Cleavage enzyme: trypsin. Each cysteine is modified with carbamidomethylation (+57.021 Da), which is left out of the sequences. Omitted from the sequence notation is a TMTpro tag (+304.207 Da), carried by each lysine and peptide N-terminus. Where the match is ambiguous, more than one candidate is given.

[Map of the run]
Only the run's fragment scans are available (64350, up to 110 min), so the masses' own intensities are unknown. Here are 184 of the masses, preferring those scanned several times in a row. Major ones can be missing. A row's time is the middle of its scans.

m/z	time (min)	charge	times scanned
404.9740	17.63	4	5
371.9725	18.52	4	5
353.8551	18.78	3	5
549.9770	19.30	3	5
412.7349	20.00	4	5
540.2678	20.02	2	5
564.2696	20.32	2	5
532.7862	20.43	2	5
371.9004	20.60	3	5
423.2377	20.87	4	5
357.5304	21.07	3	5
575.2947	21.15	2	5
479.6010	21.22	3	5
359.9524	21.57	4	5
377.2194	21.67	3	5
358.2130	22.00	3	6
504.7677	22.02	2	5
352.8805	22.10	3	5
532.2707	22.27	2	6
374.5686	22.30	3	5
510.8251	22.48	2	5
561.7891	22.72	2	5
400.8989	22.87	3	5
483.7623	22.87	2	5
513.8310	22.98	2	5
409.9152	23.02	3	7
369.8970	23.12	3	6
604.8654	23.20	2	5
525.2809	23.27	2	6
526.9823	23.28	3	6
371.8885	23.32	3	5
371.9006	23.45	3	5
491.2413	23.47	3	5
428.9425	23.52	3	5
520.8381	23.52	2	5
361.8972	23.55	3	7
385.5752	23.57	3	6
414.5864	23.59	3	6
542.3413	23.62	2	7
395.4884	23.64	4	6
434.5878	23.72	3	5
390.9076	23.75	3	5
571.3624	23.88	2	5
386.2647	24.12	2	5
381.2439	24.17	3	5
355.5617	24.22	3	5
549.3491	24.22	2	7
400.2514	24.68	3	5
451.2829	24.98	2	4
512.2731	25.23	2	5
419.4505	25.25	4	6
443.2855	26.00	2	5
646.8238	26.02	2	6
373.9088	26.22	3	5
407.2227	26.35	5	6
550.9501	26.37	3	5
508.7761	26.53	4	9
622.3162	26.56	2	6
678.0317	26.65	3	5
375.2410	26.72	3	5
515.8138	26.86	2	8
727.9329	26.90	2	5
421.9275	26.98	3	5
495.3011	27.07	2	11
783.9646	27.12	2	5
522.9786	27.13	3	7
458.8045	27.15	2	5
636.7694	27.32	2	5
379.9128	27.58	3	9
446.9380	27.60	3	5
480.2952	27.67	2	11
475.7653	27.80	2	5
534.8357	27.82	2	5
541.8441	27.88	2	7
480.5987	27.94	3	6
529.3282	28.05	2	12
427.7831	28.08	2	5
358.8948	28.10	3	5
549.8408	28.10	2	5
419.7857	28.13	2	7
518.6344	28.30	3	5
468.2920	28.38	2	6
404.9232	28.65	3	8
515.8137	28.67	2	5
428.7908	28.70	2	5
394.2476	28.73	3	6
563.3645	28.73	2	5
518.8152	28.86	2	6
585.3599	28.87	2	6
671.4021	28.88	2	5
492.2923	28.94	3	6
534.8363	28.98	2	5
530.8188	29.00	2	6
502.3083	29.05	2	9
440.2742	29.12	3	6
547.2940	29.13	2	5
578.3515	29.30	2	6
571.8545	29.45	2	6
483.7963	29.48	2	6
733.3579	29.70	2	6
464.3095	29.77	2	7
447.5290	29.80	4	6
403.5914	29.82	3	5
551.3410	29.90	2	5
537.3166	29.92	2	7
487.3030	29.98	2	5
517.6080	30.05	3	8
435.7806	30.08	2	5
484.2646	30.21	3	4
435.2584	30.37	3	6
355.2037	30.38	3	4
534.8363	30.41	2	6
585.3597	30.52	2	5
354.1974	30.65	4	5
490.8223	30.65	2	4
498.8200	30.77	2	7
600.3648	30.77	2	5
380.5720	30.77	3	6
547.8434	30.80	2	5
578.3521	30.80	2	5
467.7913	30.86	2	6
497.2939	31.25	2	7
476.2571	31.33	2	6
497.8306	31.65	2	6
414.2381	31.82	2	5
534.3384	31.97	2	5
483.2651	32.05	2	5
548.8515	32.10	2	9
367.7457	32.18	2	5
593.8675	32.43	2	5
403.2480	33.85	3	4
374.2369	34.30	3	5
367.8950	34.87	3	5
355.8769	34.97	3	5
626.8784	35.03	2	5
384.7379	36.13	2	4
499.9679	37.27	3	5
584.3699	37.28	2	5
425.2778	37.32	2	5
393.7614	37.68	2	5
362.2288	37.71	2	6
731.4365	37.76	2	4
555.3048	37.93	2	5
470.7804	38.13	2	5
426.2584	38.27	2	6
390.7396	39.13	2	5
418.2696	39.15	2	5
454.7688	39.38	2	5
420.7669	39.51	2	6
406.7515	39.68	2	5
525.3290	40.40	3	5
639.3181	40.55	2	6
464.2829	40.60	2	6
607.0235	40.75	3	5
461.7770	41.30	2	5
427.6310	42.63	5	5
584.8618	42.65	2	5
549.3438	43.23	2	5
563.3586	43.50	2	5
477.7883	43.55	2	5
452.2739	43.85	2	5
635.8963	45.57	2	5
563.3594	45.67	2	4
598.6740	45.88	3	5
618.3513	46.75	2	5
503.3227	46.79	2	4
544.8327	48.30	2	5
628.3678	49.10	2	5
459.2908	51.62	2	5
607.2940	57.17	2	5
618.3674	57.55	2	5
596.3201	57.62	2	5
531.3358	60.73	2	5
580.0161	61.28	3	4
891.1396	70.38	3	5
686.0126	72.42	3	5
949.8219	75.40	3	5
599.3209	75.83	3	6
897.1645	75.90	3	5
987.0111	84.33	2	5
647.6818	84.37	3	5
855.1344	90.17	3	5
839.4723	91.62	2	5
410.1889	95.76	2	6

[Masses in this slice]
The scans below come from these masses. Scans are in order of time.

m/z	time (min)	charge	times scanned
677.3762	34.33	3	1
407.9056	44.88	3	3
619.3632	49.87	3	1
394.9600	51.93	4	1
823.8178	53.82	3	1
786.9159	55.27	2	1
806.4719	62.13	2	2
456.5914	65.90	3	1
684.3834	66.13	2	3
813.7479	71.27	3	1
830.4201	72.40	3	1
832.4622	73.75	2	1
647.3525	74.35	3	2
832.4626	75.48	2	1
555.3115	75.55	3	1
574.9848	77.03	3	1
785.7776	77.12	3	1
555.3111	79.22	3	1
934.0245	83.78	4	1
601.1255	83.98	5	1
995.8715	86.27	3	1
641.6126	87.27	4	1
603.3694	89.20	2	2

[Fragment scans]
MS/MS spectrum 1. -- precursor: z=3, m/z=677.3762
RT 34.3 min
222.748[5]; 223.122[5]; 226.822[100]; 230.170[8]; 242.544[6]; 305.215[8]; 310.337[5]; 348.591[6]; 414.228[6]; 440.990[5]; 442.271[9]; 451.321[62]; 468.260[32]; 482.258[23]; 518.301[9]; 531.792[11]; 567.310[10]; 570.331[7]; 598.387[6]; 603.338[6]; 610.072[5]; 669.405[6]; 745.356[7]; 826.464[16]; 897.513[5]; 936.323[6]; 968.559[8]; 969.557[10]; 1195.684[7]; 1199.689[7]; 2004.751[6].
Best match: HQQQHVAAGGNFK, secure
Fragment matches:
ion	m/z
y1+	451.321
b5++	482.258
b6++	531.792
b7++	567.310
b1+	442.271
y7+	968.559
tag ion	305.215
b2+	570.331
y2+	598.387
y6+	897.513

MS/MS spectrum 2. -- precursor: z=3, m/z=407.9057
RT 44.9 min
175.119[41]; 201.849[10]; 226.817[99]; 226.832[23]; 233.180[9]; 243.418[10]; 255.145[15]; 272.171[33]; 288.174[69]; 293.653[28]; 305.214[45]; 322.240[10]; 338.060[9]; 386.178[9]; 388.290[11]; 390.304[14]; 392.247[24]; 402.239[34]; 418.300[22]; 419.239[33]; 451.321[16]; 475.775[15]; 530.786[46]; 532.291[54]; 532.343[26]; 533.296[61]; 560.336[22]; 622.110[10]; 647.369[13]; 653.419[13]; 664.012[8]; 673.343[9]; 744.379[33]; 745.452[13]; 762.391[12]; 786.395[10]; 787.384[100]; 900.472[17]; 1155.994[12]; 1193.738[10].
Best match: IGGDRFPR, secure
Fragment matches:
ion	m/z
y7-NH3+	787.384
y4++	288.174
tag ion	305.214
y1+	175.119
b5++	402.239
y3+	419.239
y2+	272.171
b3+	532.343
b1+	418.300
b6++	475.775
y2-NH3+	255.145
a1+	390.304
b4+	647.369
y7-H2O+	786.395
GGDR internal	386.178
y5-NH3+	673.343

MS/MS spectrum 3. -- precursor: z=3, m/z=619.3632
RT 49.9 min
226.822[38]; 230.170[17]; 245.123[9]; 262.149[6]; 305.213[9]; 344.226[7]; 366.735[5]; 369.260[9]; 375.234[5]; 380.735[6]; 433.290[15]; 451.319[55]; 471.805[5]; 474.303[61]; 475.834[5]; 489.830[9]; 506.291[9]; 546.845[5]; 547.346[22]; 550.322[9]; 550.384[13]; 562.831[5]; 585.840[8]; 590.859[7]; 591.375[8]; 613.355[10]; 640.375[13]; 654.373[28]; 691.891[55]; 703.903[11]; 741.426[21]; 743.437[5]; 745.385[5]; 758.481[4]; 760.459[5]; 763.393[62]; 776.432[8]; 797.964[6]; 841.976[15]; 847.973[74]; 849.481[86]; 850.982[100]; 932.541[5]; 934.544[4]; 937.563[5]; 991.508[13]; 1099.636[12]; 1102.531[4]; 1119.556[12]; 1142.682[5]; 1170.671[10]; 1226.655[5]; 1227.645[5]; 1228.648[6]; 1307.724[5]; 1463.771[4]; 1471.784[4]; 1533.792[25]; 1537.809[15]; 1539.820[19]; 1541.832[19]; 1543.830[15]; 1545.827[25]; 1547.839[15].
Best match: KQIDSSDVLSR, secure
Fragment matches:
ion	m/z
y7+	763.393
y4+	474.303
b7++	691.891
b4++	547.346
b8++	741.426
b2++	433.290
y9+	991.508
y10+	1119.556
precursor-H2O+++	613.355
b3++	489.830
y2-NH3+	245.123
b1++	369.260
tag ion	305.213
b5++	590.859
y2+	262.149
b9++	797.964
y3+	375.234
y7-H2O+	745.385
y10-NH3+	1102.531
Likely interfering peptide: GRLEPIEAHVK/3 at m/z 619.71, with y1+ 451.319, y2+ 550.384, y4+ 758.481, b4+ 760.459, b7+ 1099.636, b8+ 1170.671

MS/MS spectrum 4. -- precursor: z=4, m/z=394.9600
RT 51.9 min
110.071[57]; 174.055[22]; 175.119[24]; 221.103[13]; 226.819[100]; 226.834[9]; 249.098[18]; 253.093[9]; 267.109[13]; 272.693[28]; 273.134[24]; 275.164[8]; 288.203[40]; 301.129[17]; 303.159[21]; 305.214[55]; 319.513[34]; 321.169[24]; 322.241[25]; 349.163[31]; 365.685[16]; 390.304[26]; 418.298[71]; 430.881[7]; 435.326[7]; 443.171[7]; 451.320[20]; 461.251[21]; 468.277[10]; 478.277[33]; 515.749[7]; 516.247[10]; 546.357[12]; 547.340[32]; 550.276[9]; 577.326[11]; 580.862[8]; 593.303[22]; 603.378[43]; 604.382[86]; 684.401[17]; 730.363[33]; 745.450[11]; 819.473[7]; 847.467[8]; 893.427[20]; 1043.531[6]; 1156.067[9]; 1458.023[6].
Best match: IEHYHDW[Trp->Kynurenin]LR, probable
Fragment matches:
ion	m/z
b1+	418.298
Imm-H	110.071
tag ion	305.214
y2+	288.203
y5+	730.363
y3+	478.277
b2+	547.340
a1+	390.304
y1+	175.119
y4+	593.303
y3-NH3+	461.251
y6+	893.427
b3+	684.401
y5++	365.685
b6++	550.276
b4+	847.467
a4+	819.473
y7++	515.749

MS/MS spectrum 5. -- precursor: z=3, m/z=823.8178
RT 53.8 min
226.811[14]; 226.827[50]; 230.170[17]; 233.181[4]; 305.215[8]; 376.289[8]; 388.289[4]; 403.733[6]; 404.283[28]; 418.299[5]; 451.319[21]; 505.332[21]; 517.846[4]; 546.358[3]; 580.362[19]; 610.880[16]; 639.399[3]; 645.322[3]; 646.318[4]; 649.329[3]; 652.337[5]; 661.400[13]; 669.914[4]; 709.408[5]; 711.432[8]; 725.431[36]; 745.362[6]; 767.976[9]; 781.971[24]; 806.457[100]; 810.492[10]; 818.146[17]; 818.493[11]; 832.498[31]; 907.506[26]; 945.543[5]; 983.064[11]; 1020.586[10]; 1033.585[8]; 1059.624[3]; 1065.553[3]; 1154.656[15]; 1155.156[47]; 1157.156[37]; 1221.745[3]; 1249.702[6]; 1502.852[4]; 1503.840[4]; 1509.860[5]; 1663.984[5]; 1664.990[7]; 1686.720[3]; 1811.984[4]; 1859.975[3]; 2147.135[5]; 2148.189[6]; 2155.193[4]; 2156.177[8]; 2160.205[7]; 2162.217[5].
Best match: VTPKGETQLTPEEK, secure
Fragment matches:
ion	m/z
y4+	806.457
b8++	725.431
b10++	832.498
b1+	404.283
y5+	907.506
b9++	781.971
b2+	505.332
y1+	451.319
y2+	580.362
precursor-NH3+++	818.146
b6++	610.880
b7++	661.400
y12++	983.064
y6+	1020.586
y13++	1033.585
a1+	376.289
tag ion	305.215
b10+ isotope	1664.990
y4++	403.733
y8+	1249.702
y3+	709.408
b12++	945.543
b10+	1663.984
b4++	517.846
b5++	546.358

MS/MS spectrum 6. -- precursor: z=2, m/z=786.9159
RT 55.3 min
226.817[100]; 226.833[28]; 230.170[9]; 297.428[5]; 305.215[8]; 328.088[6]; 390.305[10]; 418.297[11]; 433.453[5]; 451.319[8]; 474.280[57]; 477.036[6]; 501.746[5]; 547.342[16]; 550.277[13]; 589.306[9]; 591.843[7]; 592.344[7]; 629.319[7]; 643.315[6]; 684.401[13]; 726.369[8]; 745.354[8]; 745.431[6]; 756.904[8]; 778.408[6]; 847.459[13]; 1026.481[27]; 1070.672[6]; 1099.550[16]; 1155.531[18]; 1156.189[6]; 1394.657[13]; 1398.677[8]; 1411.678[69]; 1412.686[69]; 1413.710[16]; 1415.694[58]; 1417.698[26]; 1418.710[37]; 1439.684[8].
Compared with scan 4, the neutral mass is about 3.99 Da lighter. The peaks in common include that scan's b1+, b2+, b3+, b4+ and b6++. Shifted by that mass: scan 4's y3+ to 474.280, y4+ to 589.306, y5+ to 726.369.
Best match: IEHYHDWLR, secure
Fragment matches:
ion	m/z
y3+	474.280
y7+	1026.481
y8+	1155.531
b6+	1099.550
b2+	547.342
b6++	550.277
b4+	847.459
b3+	684.401
b1+	418.297
a1+	390.305
y4+	589.306
tag ion	305.215
y5+	726.369
b7++	643.315
precursor-NH3++	778.408

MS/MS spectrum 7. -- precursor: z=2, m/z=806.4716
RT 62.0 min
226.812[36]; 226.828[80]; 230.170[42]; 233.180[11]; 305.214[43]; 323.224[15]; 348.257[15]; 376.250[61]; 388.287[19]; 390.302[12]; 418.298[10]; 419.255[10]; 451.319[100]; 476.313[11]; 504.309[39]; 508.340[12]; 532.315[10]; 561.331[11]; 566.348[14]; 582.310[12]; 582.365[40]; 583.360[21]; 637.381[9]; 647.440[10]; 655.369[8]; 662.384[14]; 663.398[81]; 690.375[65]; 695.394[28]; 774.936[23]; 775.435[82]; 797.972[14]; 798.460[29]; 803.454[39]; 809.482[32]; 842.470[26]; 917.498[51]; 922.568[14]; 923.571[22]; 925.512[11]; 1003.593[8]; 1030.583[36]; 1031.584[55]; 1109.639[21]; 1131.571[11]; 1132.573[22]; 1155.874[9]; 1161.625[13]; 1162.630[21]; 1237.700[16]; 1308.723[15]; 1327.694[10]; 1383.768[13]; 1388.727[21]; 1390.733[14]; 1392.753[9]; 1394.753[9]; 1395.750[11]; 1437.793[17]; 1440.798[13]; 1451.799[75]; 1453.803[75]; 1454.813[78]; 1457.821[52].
Best match: AQGEINIMK, secure
Fragment matches:
ion	m/z
y1+	451.319
b4+	690.375
b1+	376.250
b6+	917.498
tag ion	305.214
y2+	582.365
b2+	504.309
b5+	803.454
b7+	1030.583
y4+	809.482
a1+	348.257
y5+	922.568
b8+	1161.625
b3+	561.331
a2+	476.313

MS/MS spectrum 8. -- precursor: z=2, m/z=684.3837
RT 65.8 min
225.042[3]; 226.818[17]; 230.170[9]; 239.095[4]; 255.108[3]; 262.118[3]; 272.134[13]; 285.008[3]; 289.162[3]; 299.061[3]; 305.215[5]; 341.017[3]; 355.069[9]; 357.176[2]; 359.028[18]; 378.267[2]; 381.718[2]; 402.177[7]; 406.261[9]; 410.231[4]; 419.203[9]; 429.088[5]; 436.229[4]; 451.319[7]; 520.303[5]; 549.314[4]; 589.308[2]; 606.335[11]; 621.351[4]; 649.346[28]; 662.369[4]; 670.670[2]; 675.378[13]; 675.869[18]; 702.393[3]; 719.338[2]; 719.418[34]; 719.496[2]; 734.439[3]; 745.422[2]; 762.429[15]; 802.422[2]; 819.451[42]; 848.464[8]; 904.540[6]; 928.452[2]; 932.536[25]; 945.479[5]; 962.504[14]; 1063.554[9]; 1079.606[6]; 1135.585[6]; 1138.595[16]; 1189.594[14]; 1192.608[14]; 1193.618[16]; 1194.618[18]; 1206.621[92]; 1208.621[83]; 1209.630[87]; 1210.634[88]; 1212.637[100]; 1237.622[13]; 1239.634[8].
Best match: TNELGLFNR, favoured; alternatively TNELGIFNR, outside chance
The I/L forms fit the peaks equally well.
Fragment matches (best match):
ion	m/z
b5+	819.451
y6+	719.418
b3+	649.346
b6+	932.536
precursor-NH3++	675.869
b4+	762.429
y8+	962.504
precursor-H2O++	675.378
y2-NH3+	272.134
y5+	606.335
b1+	406.261
y3-NH3+	419.203
y7+	848.464
a6+	904.540
b7+	1079.606
y8-NH3+	945.479
b2+	520.303
tag ion	305.215
y3+	436.229
a3+	621.351
y4+	549.314
y2+	289.162
y6-NH3+	702.393
a4+	734.439
y5-NH3+	589.308
a1+	378.267
NEL internal	357.176
b5-NH3+	802.422

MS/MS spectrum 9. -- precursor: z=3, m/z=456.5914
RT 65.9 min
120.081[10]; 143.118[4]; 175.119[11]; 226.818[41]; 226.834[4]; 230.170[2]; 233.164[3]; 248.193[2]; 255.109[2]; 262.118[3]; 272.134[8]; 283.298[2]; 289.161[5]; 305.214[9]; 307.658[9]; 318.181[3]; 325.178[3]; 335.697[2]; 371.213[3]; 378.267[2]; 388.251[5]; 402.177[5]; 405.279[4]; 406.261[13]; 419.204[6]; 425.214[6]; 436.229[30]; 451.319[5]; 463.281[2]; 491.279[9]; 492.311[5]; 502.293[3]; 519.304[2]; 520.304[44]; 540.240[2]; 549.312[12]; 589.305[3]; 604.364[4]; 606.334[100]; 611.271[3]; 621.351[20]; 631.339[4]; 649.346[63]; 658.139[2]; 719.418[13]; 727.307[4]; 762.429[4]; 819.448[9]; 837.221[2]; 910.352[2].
Best match: TNELGLFNR, favoured; alternatively TNELGIFNR, outside chance
The I/L forms fit the peaks equally well.
Fragment matches (best match):
ion	m/z
y5+	606.334
b3+	649.346
b2+	520.304
y3+	436.229
a3+	621.351
b1+	406.261
y6+	719.418
y4+	549.312
y1+	175.119
Imm-F	120.081
b5+	819.448
tag ion	305.214
y2-NH3+	272.134
y3-NH3+	419.204
y2+	289.161
a2+	492.311
b3-H2O+	631.339
b4+	762.429
b2-H2O+	502.293
y5-NH3+	589.305
FN internal	262.118
GLF internal	318.181
a1+	378.267

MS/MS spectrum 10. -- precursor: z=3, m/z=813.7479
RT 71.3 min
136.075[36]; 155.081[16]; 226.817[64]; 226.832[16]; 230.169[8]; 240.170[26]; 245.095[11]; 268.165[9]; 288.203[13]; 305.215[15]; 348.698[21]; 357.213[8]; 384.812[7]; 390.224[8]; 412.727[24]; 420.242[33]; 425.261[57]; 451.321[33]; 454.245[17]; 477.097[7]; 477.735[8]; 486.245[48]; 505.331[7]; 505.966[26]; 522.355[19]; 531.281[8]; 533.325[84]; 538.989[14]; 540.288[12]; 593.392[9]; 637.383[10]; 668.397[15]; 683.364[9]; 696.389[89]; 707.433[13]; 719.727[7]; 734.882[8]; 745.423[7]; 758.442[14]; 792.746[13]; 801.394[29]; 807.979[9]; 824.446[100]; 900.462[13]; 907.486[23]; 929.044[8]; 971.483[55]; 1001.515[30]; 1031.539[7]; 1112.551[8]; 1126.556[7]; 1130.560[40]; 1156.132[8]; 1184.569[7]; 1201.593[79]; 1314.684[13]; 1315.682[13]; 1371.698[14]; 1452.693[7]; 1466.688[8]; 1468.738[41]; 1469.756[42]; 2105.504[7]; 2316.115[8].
Best match: DIYQM[Oxidation]PGIAETVNFDHIR, secure
Fragment matches:
ion	m/z
b4+	824.446
b3+	696.389
b2+	533.325
y10+	1201.593
y3+	425.261
b5+	971.483
y9+	1130.560
Imm-Y	136.075
b1+	420.242
y8+	1001.515
y6+	801.394
b5-CH4SO+	907.486
PG internal	155.081
tag ion	305.215
a3+	668.397
y12+	1371.698
y11+ isotope	1315.682
y11+	1314.684
y2+	288.203
y7+	900.462
y4+	540.288
M[Oxidation]P internal	245.095
PGI internal	268.165
y13++	734.882
y9-H2O+	1112.551
a2+	505.331
y10-NH3+	1184.569

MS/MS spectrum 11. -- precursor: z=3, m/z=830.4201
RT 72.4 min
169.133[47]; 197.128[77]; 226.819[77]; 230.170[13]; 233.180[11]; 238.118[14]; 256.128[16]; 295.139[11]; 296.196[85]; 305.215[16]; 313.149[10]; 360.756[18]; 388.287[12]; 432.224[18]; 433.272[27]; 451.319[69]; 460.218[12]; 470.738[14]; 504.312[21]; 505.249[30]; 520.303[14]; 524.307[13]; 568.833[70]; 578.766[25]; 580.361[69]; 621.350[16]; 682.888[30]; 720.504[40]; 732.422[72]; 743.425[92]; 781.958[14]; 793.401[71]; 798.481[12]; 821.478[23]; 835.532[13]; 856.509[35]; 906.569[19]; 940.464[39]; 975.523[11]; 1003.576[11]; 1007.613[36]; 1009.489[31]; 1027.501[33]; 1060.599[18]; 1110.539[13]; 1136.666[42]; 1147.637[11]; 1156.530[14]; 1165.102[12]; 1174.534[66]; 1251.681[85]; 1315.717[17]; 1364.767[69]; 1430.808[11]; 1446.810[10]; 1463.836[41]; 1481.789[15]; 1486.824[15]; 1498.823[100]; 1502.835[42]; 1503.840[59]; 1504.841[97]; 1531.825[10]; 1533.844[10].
Best match: QSTGDFSM[Oxidation]PASGFLYEK, secure
Fragment matches:
ion	m/z
y3+	743.425
b5+	793.401
y1+	451.319
y2+	580.361
b8+	1174.534
b6+	940.464
y4+	856.509
b7+	1027.501
b7-H2O+	1009.489
b1+	433.272
y6+	1060.599
y9+	1315.717
tag ion	305.215
b3+	621.350
PAS internal	256.128
b8-H2O+	1156.530
b2+	520.303
PAS-H2O internal	238.118
b8-CH4SO+	1110.539
PASGF internal	460.218
y5+	1003.576
y7+	1147.637
PASG internal	313.149

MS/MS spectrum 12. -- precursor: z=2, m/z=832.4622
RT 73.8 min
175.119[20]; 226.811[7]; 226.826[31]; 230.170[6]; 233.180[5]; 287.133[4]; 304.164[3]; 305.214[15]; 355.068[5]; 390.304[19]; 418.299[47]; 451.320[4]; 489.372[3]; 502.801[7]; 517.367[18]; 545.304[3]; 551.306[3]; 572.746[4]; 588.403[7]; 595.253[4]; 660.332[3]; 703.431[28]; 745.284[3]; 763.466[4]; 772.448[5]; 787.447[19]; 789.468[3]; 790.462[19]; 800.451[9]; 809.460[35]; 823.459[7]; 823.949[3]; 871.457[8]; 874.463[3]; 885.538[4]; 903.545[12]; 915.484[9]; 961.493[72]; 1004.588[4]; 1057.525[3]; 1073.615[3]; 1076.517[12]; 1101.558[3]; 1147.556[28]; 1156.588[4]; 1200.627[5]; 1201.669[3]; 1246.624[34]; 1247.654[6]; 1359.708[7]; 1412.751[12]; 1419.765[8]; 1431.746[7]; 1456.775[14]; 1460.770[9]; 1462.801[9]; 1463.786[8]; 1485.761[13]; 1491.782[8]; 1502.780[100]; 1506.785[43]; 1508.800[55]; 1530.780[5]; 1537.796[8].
Best match: LVADSITS[Formyl]QLER, probable
Fragment matches:
ion	m/z
y8+	961.493
b1+	418.299
y11+	1246.624
y10+	1147.556
b4+	703.431
y1+	175.119
b5+	790.462
a1+	390.304
b2+	517.367
tag ion	305.214
b6+	903.545
y9+	1076.517
b3+	588.403
precursor-H2O++	823.459
b5-H2O+	772.448
b6-H2O+	885.538
y2-NH3+	287.133
b7+	1004.588
y4+	545.304
precursor-NH3++	823.949
y7+	874.463
a2+	489.372
y2+	304.164
y5+	660.332

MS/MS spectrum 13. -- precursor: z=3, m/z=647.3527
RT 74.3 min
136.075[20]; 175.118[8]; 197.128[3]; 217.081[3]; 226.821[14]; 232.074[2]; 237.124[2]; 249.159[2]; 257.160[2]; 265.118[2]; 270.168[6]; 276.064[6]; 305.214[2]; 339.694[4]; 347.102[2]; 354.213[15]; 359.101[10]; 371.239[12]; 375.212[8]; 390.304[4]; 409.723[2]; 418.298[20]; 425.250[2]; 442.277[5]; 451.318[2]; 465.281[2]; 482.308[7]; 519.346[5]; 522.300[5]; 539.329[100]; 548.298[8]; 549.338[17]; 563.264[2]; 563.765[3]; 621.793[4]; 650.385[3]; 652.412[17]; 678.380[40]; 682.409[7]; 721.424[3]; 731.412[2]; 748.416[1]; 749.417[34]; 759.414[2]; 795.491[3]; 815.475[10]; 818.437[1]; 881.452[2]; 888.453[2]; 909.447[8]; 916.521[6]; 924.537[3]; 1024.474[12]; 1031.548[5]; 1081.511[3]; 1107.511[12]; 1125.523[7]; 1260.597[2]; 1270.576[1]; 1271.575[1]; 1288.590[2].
Best match: ITYLEQENYPPLR, secure
Fragment matches:
ion	m/z
Imm-Y	136.075
b1+	418.298
y1+	175.118
y4+	482.308
b3+	682.409
b2+	519.346
a1+	390.304
b4+	795.491
b5+	924.537
tag ion	305.214
y6+	759.414
y7+	888.453
y4-NH3+	465.281
Likely interfering peptide: LMEACDTYIPAPVR/3 at m/z 647.34, with y3+ 371.239, y4+ 442.277, y5+ 539.329, b2+ 549.338, y6+ 652.412, b3+ 678.380, b4+ 749.417, y7+ 815.475, b5+ 909.447, y8+ 916.521, b6+ 1024.474, y9+ 1031.548, b7+ 1125.523, b8+ 1288.590

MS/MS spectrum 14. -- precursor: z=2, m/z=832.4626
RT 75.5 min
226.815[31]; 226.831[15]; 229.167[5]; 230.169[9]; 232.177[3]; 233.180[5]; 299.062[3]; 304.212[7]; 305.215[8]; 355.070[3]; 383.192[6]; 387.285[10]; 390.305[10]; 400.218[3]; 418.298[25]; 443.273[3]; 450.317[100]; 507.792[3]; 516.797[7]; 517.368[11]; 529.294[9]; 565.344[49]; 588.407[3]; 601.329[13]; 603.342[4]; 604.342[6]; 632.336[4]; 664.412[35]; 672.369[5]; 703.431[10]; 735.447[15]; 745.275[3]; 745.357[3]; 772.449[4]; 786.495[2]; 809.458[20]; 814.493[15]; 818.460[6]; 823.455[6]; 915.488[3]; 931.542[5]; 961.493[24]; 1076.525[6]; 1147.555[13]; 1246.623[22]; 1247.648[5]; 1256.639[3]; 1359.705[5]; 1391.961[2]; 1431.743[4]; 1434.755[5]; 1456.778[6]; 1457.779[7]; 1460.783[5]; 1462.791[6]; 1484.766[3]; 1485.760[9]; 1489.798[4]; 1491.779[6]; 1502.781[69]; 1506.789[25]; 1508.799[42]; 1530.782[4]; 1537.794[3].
The same precursor as scan 12, but 2 min later. A modification may sit on another residue here, which would move the fragments between the two sites. Recurring here: scan 12's b1+, b2+, b3+, b4+, y8+, y9+, y10+ and y11+.
Best match: LVADS[Formyl]ITSQLER, probable
Fragment matches:
ion	m/z
b1+	418.298
y8+	961.493
y11+	1246.623
y10+	1147.555
b2+	517.368
a1+	390.305
b4+	703.431
tag ion	305.215
y9+	1076.525
b5+	818.460
precursor-H2O++	823.455
b6+	931.542
b11+	1489.798
y5+	632.336
b3+	588.407
y3-NH3+	400.218

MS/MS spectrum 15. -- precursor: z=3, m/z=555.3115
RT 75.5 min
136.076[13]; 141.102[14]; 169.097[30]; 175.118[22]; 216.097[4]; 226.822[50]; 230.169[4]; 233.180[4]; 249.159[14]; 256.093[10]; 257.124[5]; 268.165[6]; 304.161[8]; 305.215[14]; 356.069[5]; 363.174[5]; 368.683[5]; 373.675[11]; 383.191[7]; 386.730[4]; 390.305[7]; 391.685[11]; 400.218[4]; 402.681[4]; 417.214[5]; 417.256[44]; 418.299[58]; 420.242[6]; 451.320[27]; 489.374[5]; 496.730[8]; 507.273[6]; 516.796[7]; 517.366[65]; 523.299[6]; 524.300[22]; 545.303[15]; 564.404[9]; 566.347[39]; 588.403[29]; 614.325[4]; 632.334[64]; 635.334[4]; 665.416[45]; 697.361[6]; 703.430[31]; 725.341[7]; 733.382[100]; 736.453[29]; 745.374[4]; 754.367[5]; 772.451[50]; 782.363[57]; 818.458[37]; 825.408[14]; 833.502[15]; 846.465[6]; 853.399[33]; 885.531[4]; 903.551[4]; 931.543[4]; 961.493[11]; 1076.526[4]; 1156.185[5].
The same neutral mass as scan 14, at another charge and at about the same time. Shared peaks include scan 14's b2+, b3+, b4+, b5+, b6+, y5+, y8+ and y9+.
Best match: LVADS[Formyl]ITSQLER, probable
Fragment matches:
ion	m/z
y6+	733.382
b2+	517.366
y5+	632.334
b1+	418.299
b5+	818.458
b4+	703.430
b3+	588.403
y1+	175.118
y4+	545.303
tag ion	305.215
y8+	961.493
y2+	304.161
y10+++	383.191
a1+	390.305
y7+	846.465
a2+	489.374
SQ internal	216.097
y3-NH3+	400.218
y9+	1076.526
b6+	931.543
y5-H2O+	614.325
a6+	903.551

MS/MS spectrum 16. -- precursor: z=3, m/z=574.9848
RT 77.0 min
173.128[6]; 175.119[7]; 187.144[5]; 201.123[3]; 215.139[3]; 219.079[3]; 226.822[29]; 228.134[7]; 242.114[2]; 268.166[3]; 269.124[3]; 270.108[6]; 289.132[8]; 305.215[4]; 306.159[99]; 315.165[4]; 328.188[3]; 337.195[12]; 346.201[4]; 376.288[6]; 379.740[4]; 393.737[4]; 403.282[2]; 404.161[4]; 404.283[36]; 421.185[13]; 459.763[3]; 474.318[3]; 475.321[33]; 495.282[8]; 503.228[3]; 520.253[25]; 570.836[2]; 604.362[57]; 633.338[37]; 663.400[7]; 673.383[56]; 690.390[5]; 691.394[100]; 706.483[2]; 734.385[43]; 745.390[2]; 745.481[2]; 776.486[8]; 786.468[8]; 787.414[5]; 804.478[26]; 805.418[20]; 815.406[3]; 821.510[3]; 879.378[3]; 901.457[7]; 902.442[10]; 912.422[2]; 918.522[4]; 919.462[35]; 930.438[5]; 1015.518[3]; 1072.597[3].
Best match: VAESLNATLVDMR, secure
Fragment matches:
ion	m/z
b4+	691.394
y2+	306.159
b3+	604.362
b4-H2O+	673.383
y6+	734.385
y5+	633.338
b1+	404.283
y8+	919.462
b2+	475.321
b5+	804.478
y4+	520.253
y7+	805.418
y3+	421.185
y8-NH3+	902.442
y2-NH3+	289.132
a5+	776.486
b5-H2O+	786.468
y1+	175.119
y8-H2O+	901.457
a4+	663.400
LN internal	228.134
a1+	376.288
SL-CO internal	173.128
TL-CO internal	187.144
y7-H2O+	787.414
b6+	918.522
tag ion	305.215
y3-NH3+	404.161
SLN internal	315.165
LVD internal	328.188
b8-H2O+	1072.597
y9-NH3+	1015.518
SL internal	201.123
TL internal	215.139
y4-NH3+	503.228

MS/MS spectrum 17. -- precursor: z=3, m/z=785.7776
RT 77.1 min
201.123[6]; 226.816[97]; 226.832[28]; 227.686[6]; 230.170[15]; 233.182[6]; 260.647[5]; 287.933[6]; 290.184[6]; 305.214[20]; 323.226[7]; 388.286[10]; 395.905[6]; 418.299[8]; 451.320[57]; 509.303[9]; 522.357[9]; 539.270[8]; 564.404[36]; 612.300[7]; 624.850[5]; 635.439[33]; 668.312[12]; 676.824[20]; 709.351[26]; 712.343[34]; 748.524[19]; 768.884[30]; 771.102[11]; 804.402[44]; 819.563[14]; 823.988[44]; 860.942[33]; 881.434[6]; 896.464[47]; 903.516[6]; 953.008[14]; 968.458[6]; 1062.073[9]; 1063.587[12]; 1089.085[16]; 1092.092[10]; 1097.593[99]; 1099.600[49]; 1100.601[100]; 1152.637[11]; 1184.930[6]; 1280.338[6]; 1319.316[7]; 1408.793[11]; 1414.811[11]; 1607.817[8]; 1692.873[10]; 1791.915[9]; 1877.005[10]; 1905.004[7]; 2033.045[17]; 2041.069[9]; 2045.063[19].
Best match: TMGDATRGEEAIALALK, secure
Fragment matches:
ion	m/z
y1+	451.320
b15++	896.464
b13++	804.402
y13++	823.988
y2+	564.404
b11++	712.343
b14++	860.942
y3+	635.439
b12++	768.884
b4+	709.351
tag ion	305.214
b10++	676.824
y4+	748.524
b16++	953.008
y5+	819.563
b10-NH3++	668.312
a16+	1877.005
b15+	1791.915
a2+	509.303
b8-NH3++	539.270
b9++	612.300
b16+	1905.004
b6+	881.434

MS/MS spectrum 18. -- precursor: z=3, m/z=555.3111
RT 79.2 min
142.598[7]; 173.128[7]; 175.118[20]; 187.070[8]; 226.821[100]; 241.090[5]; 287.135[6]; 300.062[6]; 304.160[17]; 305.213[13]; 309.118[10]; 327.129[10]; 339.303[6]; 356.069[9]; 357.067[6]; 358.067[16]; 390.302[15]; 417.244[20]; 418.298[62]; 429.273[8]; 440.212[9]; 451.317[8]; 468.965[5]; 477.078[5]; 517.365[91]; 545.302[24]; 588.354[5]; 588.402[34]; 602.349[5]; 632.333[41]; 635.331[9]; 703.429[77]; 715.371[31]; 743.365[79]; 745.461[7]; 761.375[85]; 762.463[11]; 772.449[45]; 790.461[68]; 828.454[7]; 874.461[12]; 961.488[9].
The same neutral mass as scan 14, at another charge, but 4 min later. A modification may sit on another residue here, which would move the fragments between the two sites. Recurring here: that scan's b1+, b2+, b3+, b4+, y5+ and y8+.
Best match: LVADSIT[Formyl]SQLER, probable
Fragment matches:
ion	m/z
b2+	517.365
y6+	761.375
y6-H2O+	743.365
b4+	703.429
b5+	790.461
b1+	418.298
b5-H2O+	772.449
y5+	632.333
b3+	588.402
y4+	545.302
y1+	175.118
y3+	417.244
y2+	304.160
a1+	390.302
tag ion	305.213
y7+	874.461
a5+	762.463
y8+	961.488
AD internal	187.070
y2-NH3+	287.135

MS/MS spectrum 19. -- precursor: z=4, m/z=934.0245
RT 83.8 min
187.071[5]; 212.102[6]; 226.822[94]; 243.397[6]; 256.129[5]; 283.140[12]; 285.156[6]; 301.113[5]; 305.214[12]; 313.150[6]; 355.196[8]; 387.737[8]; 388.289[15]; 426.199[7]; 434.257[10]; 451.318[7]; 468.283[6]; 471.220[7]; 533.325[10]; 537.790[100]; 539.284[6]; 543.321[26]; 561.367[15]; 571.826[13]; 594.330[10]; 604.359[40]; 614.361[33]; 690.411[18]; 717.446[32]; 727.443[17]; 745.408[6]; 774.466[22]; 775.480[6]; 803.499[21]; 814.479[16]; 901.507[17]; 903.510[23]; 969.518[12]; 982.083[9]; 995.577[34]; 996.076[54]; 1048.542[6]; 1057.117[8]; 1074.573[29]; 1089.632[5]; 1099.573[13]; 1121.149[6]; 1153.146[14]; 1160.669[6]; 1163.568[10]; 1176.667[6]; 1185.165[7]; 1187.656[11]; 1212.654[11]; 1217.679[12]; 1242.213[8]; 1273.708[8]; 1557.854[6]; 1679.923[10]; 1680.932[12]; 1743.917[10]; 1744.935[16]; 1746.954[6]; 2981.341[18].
Best match: EVALGENGIIEGAKPGTVLIDM[Oxidation]SSIAPLASR, secure
Fragment matches:
ion	m/z
b14++ isotope	996.076
b3+	604.359
b14++	995.577
y6+	614.361
b4+	717.446
b8+	1074.573
y5+	543.321
b6+	903.510
b5+	774.466
EGAK internal	690.411
y9+	901.507
y7+	727.443
y17+ isotope	1744.935
y8+	814.479
GAK internal	561.367
y11-CH4SO+	1099.573
tag ion	305.214
y17-CH4SO+ isotope	1680.932
y12-CH4SO+	1212.654
b9+	1187.656
y17-CH4SO+	1679.923
b2+	533.325
b1+	434.257
y11+	1163.568
y17+	1743.917
y22++	1273.708
PGTV internal	355.196
NGI internal	285.156
y10+	1048.542
PGTVL internal	468.283
b13+	1557.854
PGT internal	256.129
GEN internal	301.113

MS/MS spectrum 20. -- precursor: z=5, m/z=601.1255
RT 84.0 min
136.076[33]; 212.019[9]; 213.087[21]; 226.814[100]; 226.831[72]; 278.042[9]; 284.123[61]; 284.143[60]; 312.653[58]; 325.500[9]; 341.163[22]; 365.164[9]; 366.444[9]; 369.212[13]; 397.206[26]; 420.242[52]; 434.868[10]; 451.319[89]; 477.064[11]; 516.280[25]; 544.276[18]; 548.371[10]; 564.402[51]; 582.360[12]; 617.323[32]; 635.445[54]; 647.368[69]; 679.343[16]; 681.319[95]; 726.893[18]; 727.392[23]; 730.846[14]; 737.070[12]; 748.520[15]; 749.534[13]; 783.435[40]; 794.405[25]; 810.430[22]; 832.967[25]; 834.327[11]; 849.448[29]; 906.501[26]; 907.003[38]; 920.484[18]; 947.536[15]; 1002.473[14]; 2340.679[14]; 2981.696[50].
Best match: DM[Oxidation]GGLPDALFVIDADHEHIAIK, secure
Fragment matches:
ion	m/z
b4+	681.319
y1+	451.319
PDA internal	284.123
y3+	635.445
b1+	420.242
y2+	564.402
y11++	783.435
y13++ isotope	907.003
b4-CH4SO+	617.323
LPDA internal	397.206
y13++	906.501
b5+	794.405
y12++	832.967
y10++ isotope	727.392
y10++	726.893
PDALF internal	544.276
y4+	748.520

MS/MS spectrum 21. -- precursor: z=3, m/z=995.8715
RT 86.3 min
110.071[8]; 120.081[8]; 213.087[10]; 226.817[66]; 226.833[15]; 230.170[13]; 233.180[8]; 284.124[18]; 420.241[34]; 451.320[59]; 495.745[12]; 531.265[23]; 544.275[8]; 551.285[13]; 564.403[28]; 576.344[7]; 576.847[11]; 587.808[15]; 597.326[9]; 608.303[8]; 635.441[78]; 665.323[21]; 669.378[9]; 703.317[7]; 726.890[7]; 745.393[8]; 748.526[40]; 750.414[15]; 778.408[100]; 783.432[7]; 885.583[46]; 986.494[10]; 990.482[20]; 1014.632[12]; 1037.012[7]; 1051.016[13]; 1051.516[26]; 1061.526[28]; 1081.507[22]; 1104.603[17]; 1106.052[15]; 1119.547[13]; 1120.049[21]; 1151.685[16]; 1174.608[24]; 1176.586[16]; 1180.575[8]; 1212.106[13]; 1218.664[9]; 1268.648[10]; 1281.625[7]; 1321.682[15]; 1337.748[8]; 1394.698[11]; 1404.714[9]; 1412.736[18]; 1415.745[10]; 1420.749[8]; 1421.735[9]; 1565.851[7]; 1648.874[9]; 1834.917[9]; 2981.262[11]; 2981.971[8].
Against scan 20, the neutral mass is about 16.00 Da lighter. Shared peaks include that scan's b1+, y1+, y2+, y3+, y4+, y10++ and y11++. Shifted by that mass: scan 20's b4+ to 665.323, b5+ to 778.408.
Best match: DMGGLPDALFVIDADHEHIAIK, secure
Fragment matches:
ion	m/z
b5+	778.408
y3+	635.441
y1+	451.320
y5+	885.583
y4+	748.526
b1+	420.241
y2+	564.403
b8+	1061.526
b17++ isotope	1051.516
b9+	1174.608
b4+	665.323
b18++ isotope	1120.049
b7+	990.482
PDA internal	284.124
y17++	1104.603
y7+	1151.685
a5+	750.414
b10+	1321.682
b18++	1119.547
b2+	551.285
b17++	1051.016
y6+	1014.632
PD internal	213.087
b16++	986.494
y9++	669.378
b15+	1834.917
PDALF internal	544.275
b11+	1420.749
Imm-H	110.071
Imm-F	120.081
y9+	1337.748
b3+	608.303
y11+	1565.851
y11++	783.432
y7++	576.344
y10++	726.890

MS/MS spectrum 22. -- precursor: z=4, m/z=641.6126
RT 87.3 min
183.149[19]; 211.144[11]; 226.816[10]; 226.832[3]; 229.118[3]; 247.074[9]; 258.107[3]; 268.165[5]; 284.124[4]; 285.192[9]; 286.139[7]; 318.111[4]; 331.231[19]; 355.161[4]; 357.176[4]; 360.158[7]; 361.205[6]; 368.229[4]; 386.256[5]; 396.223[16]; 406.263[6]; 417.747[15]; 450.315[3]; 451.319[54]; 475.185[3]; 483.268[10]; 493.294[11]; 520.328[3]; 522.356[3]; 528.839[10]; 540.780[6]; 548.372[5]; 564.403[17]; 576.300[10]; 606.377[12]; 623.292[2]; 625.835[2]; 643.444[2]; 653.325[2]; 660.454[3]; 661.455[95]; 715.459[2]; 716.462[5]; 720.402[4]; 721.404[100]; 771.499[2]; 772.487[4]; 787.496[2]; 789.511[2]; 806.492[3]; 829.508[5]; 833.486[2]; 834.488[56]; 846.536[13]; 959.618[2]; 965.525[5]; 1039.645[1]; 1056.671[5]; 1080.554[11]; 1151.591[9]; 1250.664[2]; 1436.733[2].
Best match: TSLDLMDAVADAPIGQPIK, secure
Fragment matches:
ion	m/z
b4+	721.404
y3+	661.455
b5+	834.488
y1+	451.319
PI-CO internal	183.149
y3++	331.231
y2+	564.403
PIGQ internal	396.223
y5+	846.536
b3+	606.377
b2+	493.294
b7+	1080.554
PI internal	211.144
y7++	528.839
MD internal	247.074
b8+	1151.591
DLM internal	360.158
DAV internal	286.139
b1+	406.263
PIG internal	268.165
y7+	1056.671
b6+	965.525
y5-NH3+	829.508
DAVA internal	357.176
MDA internal	318.111
DAP internal	284.124
y4-NH3+	772.487
ADAP internal	355.161
DLMD internal	475.185
LD internal	229.118
y7-NH3++	520.328
ADA internal	258.107
a5+	806.492
y6+	959.618
y4+	789.511
y3-H2O+	643.444
b11+	1436.733
b9+	1250.664
y4-H2O+	771.499
y7-NH3+	1039.645

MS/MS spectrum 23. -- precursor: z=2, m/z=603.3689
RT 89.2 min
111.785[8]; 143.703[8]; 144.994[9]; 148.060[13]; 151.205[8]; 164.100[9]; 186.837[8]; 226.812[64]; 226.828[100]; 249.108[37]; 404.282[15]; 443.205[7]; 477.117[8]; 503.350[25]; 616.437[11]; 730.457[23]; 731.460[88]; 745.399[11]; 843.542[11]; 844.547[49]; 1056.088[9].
Best match: VVIDLITE, secure
Fragment matches:
ion	m/z
b4+	731.460
b5+	844.547
y2+	249.108
b2+	503.350
b1+	404.282
y1+	148.060
b3+	616.437

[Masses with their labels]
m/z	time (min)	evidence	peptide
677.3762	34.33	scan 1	HQQQHVAAGGNFK
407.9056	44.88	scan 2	IGGDRFPR
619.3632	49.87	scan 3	KQIDSSDVLSR
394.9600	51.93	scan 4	IEHYHDW[Trp->Kynurenin]LR
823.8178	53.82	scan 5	VTPKGETQLTPEEK
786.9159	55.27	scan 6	IEHYHDWLR
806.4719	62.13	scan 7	AQGEINIMK
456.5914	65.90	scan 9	TNELGLFNR (I or L uncertain)
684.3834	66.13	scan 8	TNELGLFNR (I or L uncertain)
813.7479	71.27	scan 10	DIYQM[Oxidation]PGIAETVNFDHIR
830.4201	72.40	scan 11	QSTGDFSM[Oxidation]PASGFLYEK
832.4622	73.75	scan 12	LVADSITS[Formyl]QLER
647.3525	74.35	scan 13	ITYLEQENYPPLR
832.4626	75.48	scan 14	LVADS[Formyl]ITSQLER
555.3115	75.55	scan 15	LVADS[Formyl]ITSQLER
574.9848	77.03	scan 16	VAESLNATLVDMR
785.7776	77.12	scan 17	TMGDATRGEEAIALALK
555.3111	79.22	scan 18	LVADSIT[Formyl]SQLER
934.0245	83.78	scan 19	EVALGENGIIEGAKPGTVLIDM[Oxidation]SSIAPLASR
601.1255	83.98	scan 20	DM[Oxidation]GGLPDALFVIDADHEHIAIK
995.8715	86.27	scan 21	DMGGLPDALFVIDADHEHIAIK
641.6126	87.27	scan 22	TSLDLMDAVADAPIGQPIK
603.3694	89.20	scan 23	VVIDLITE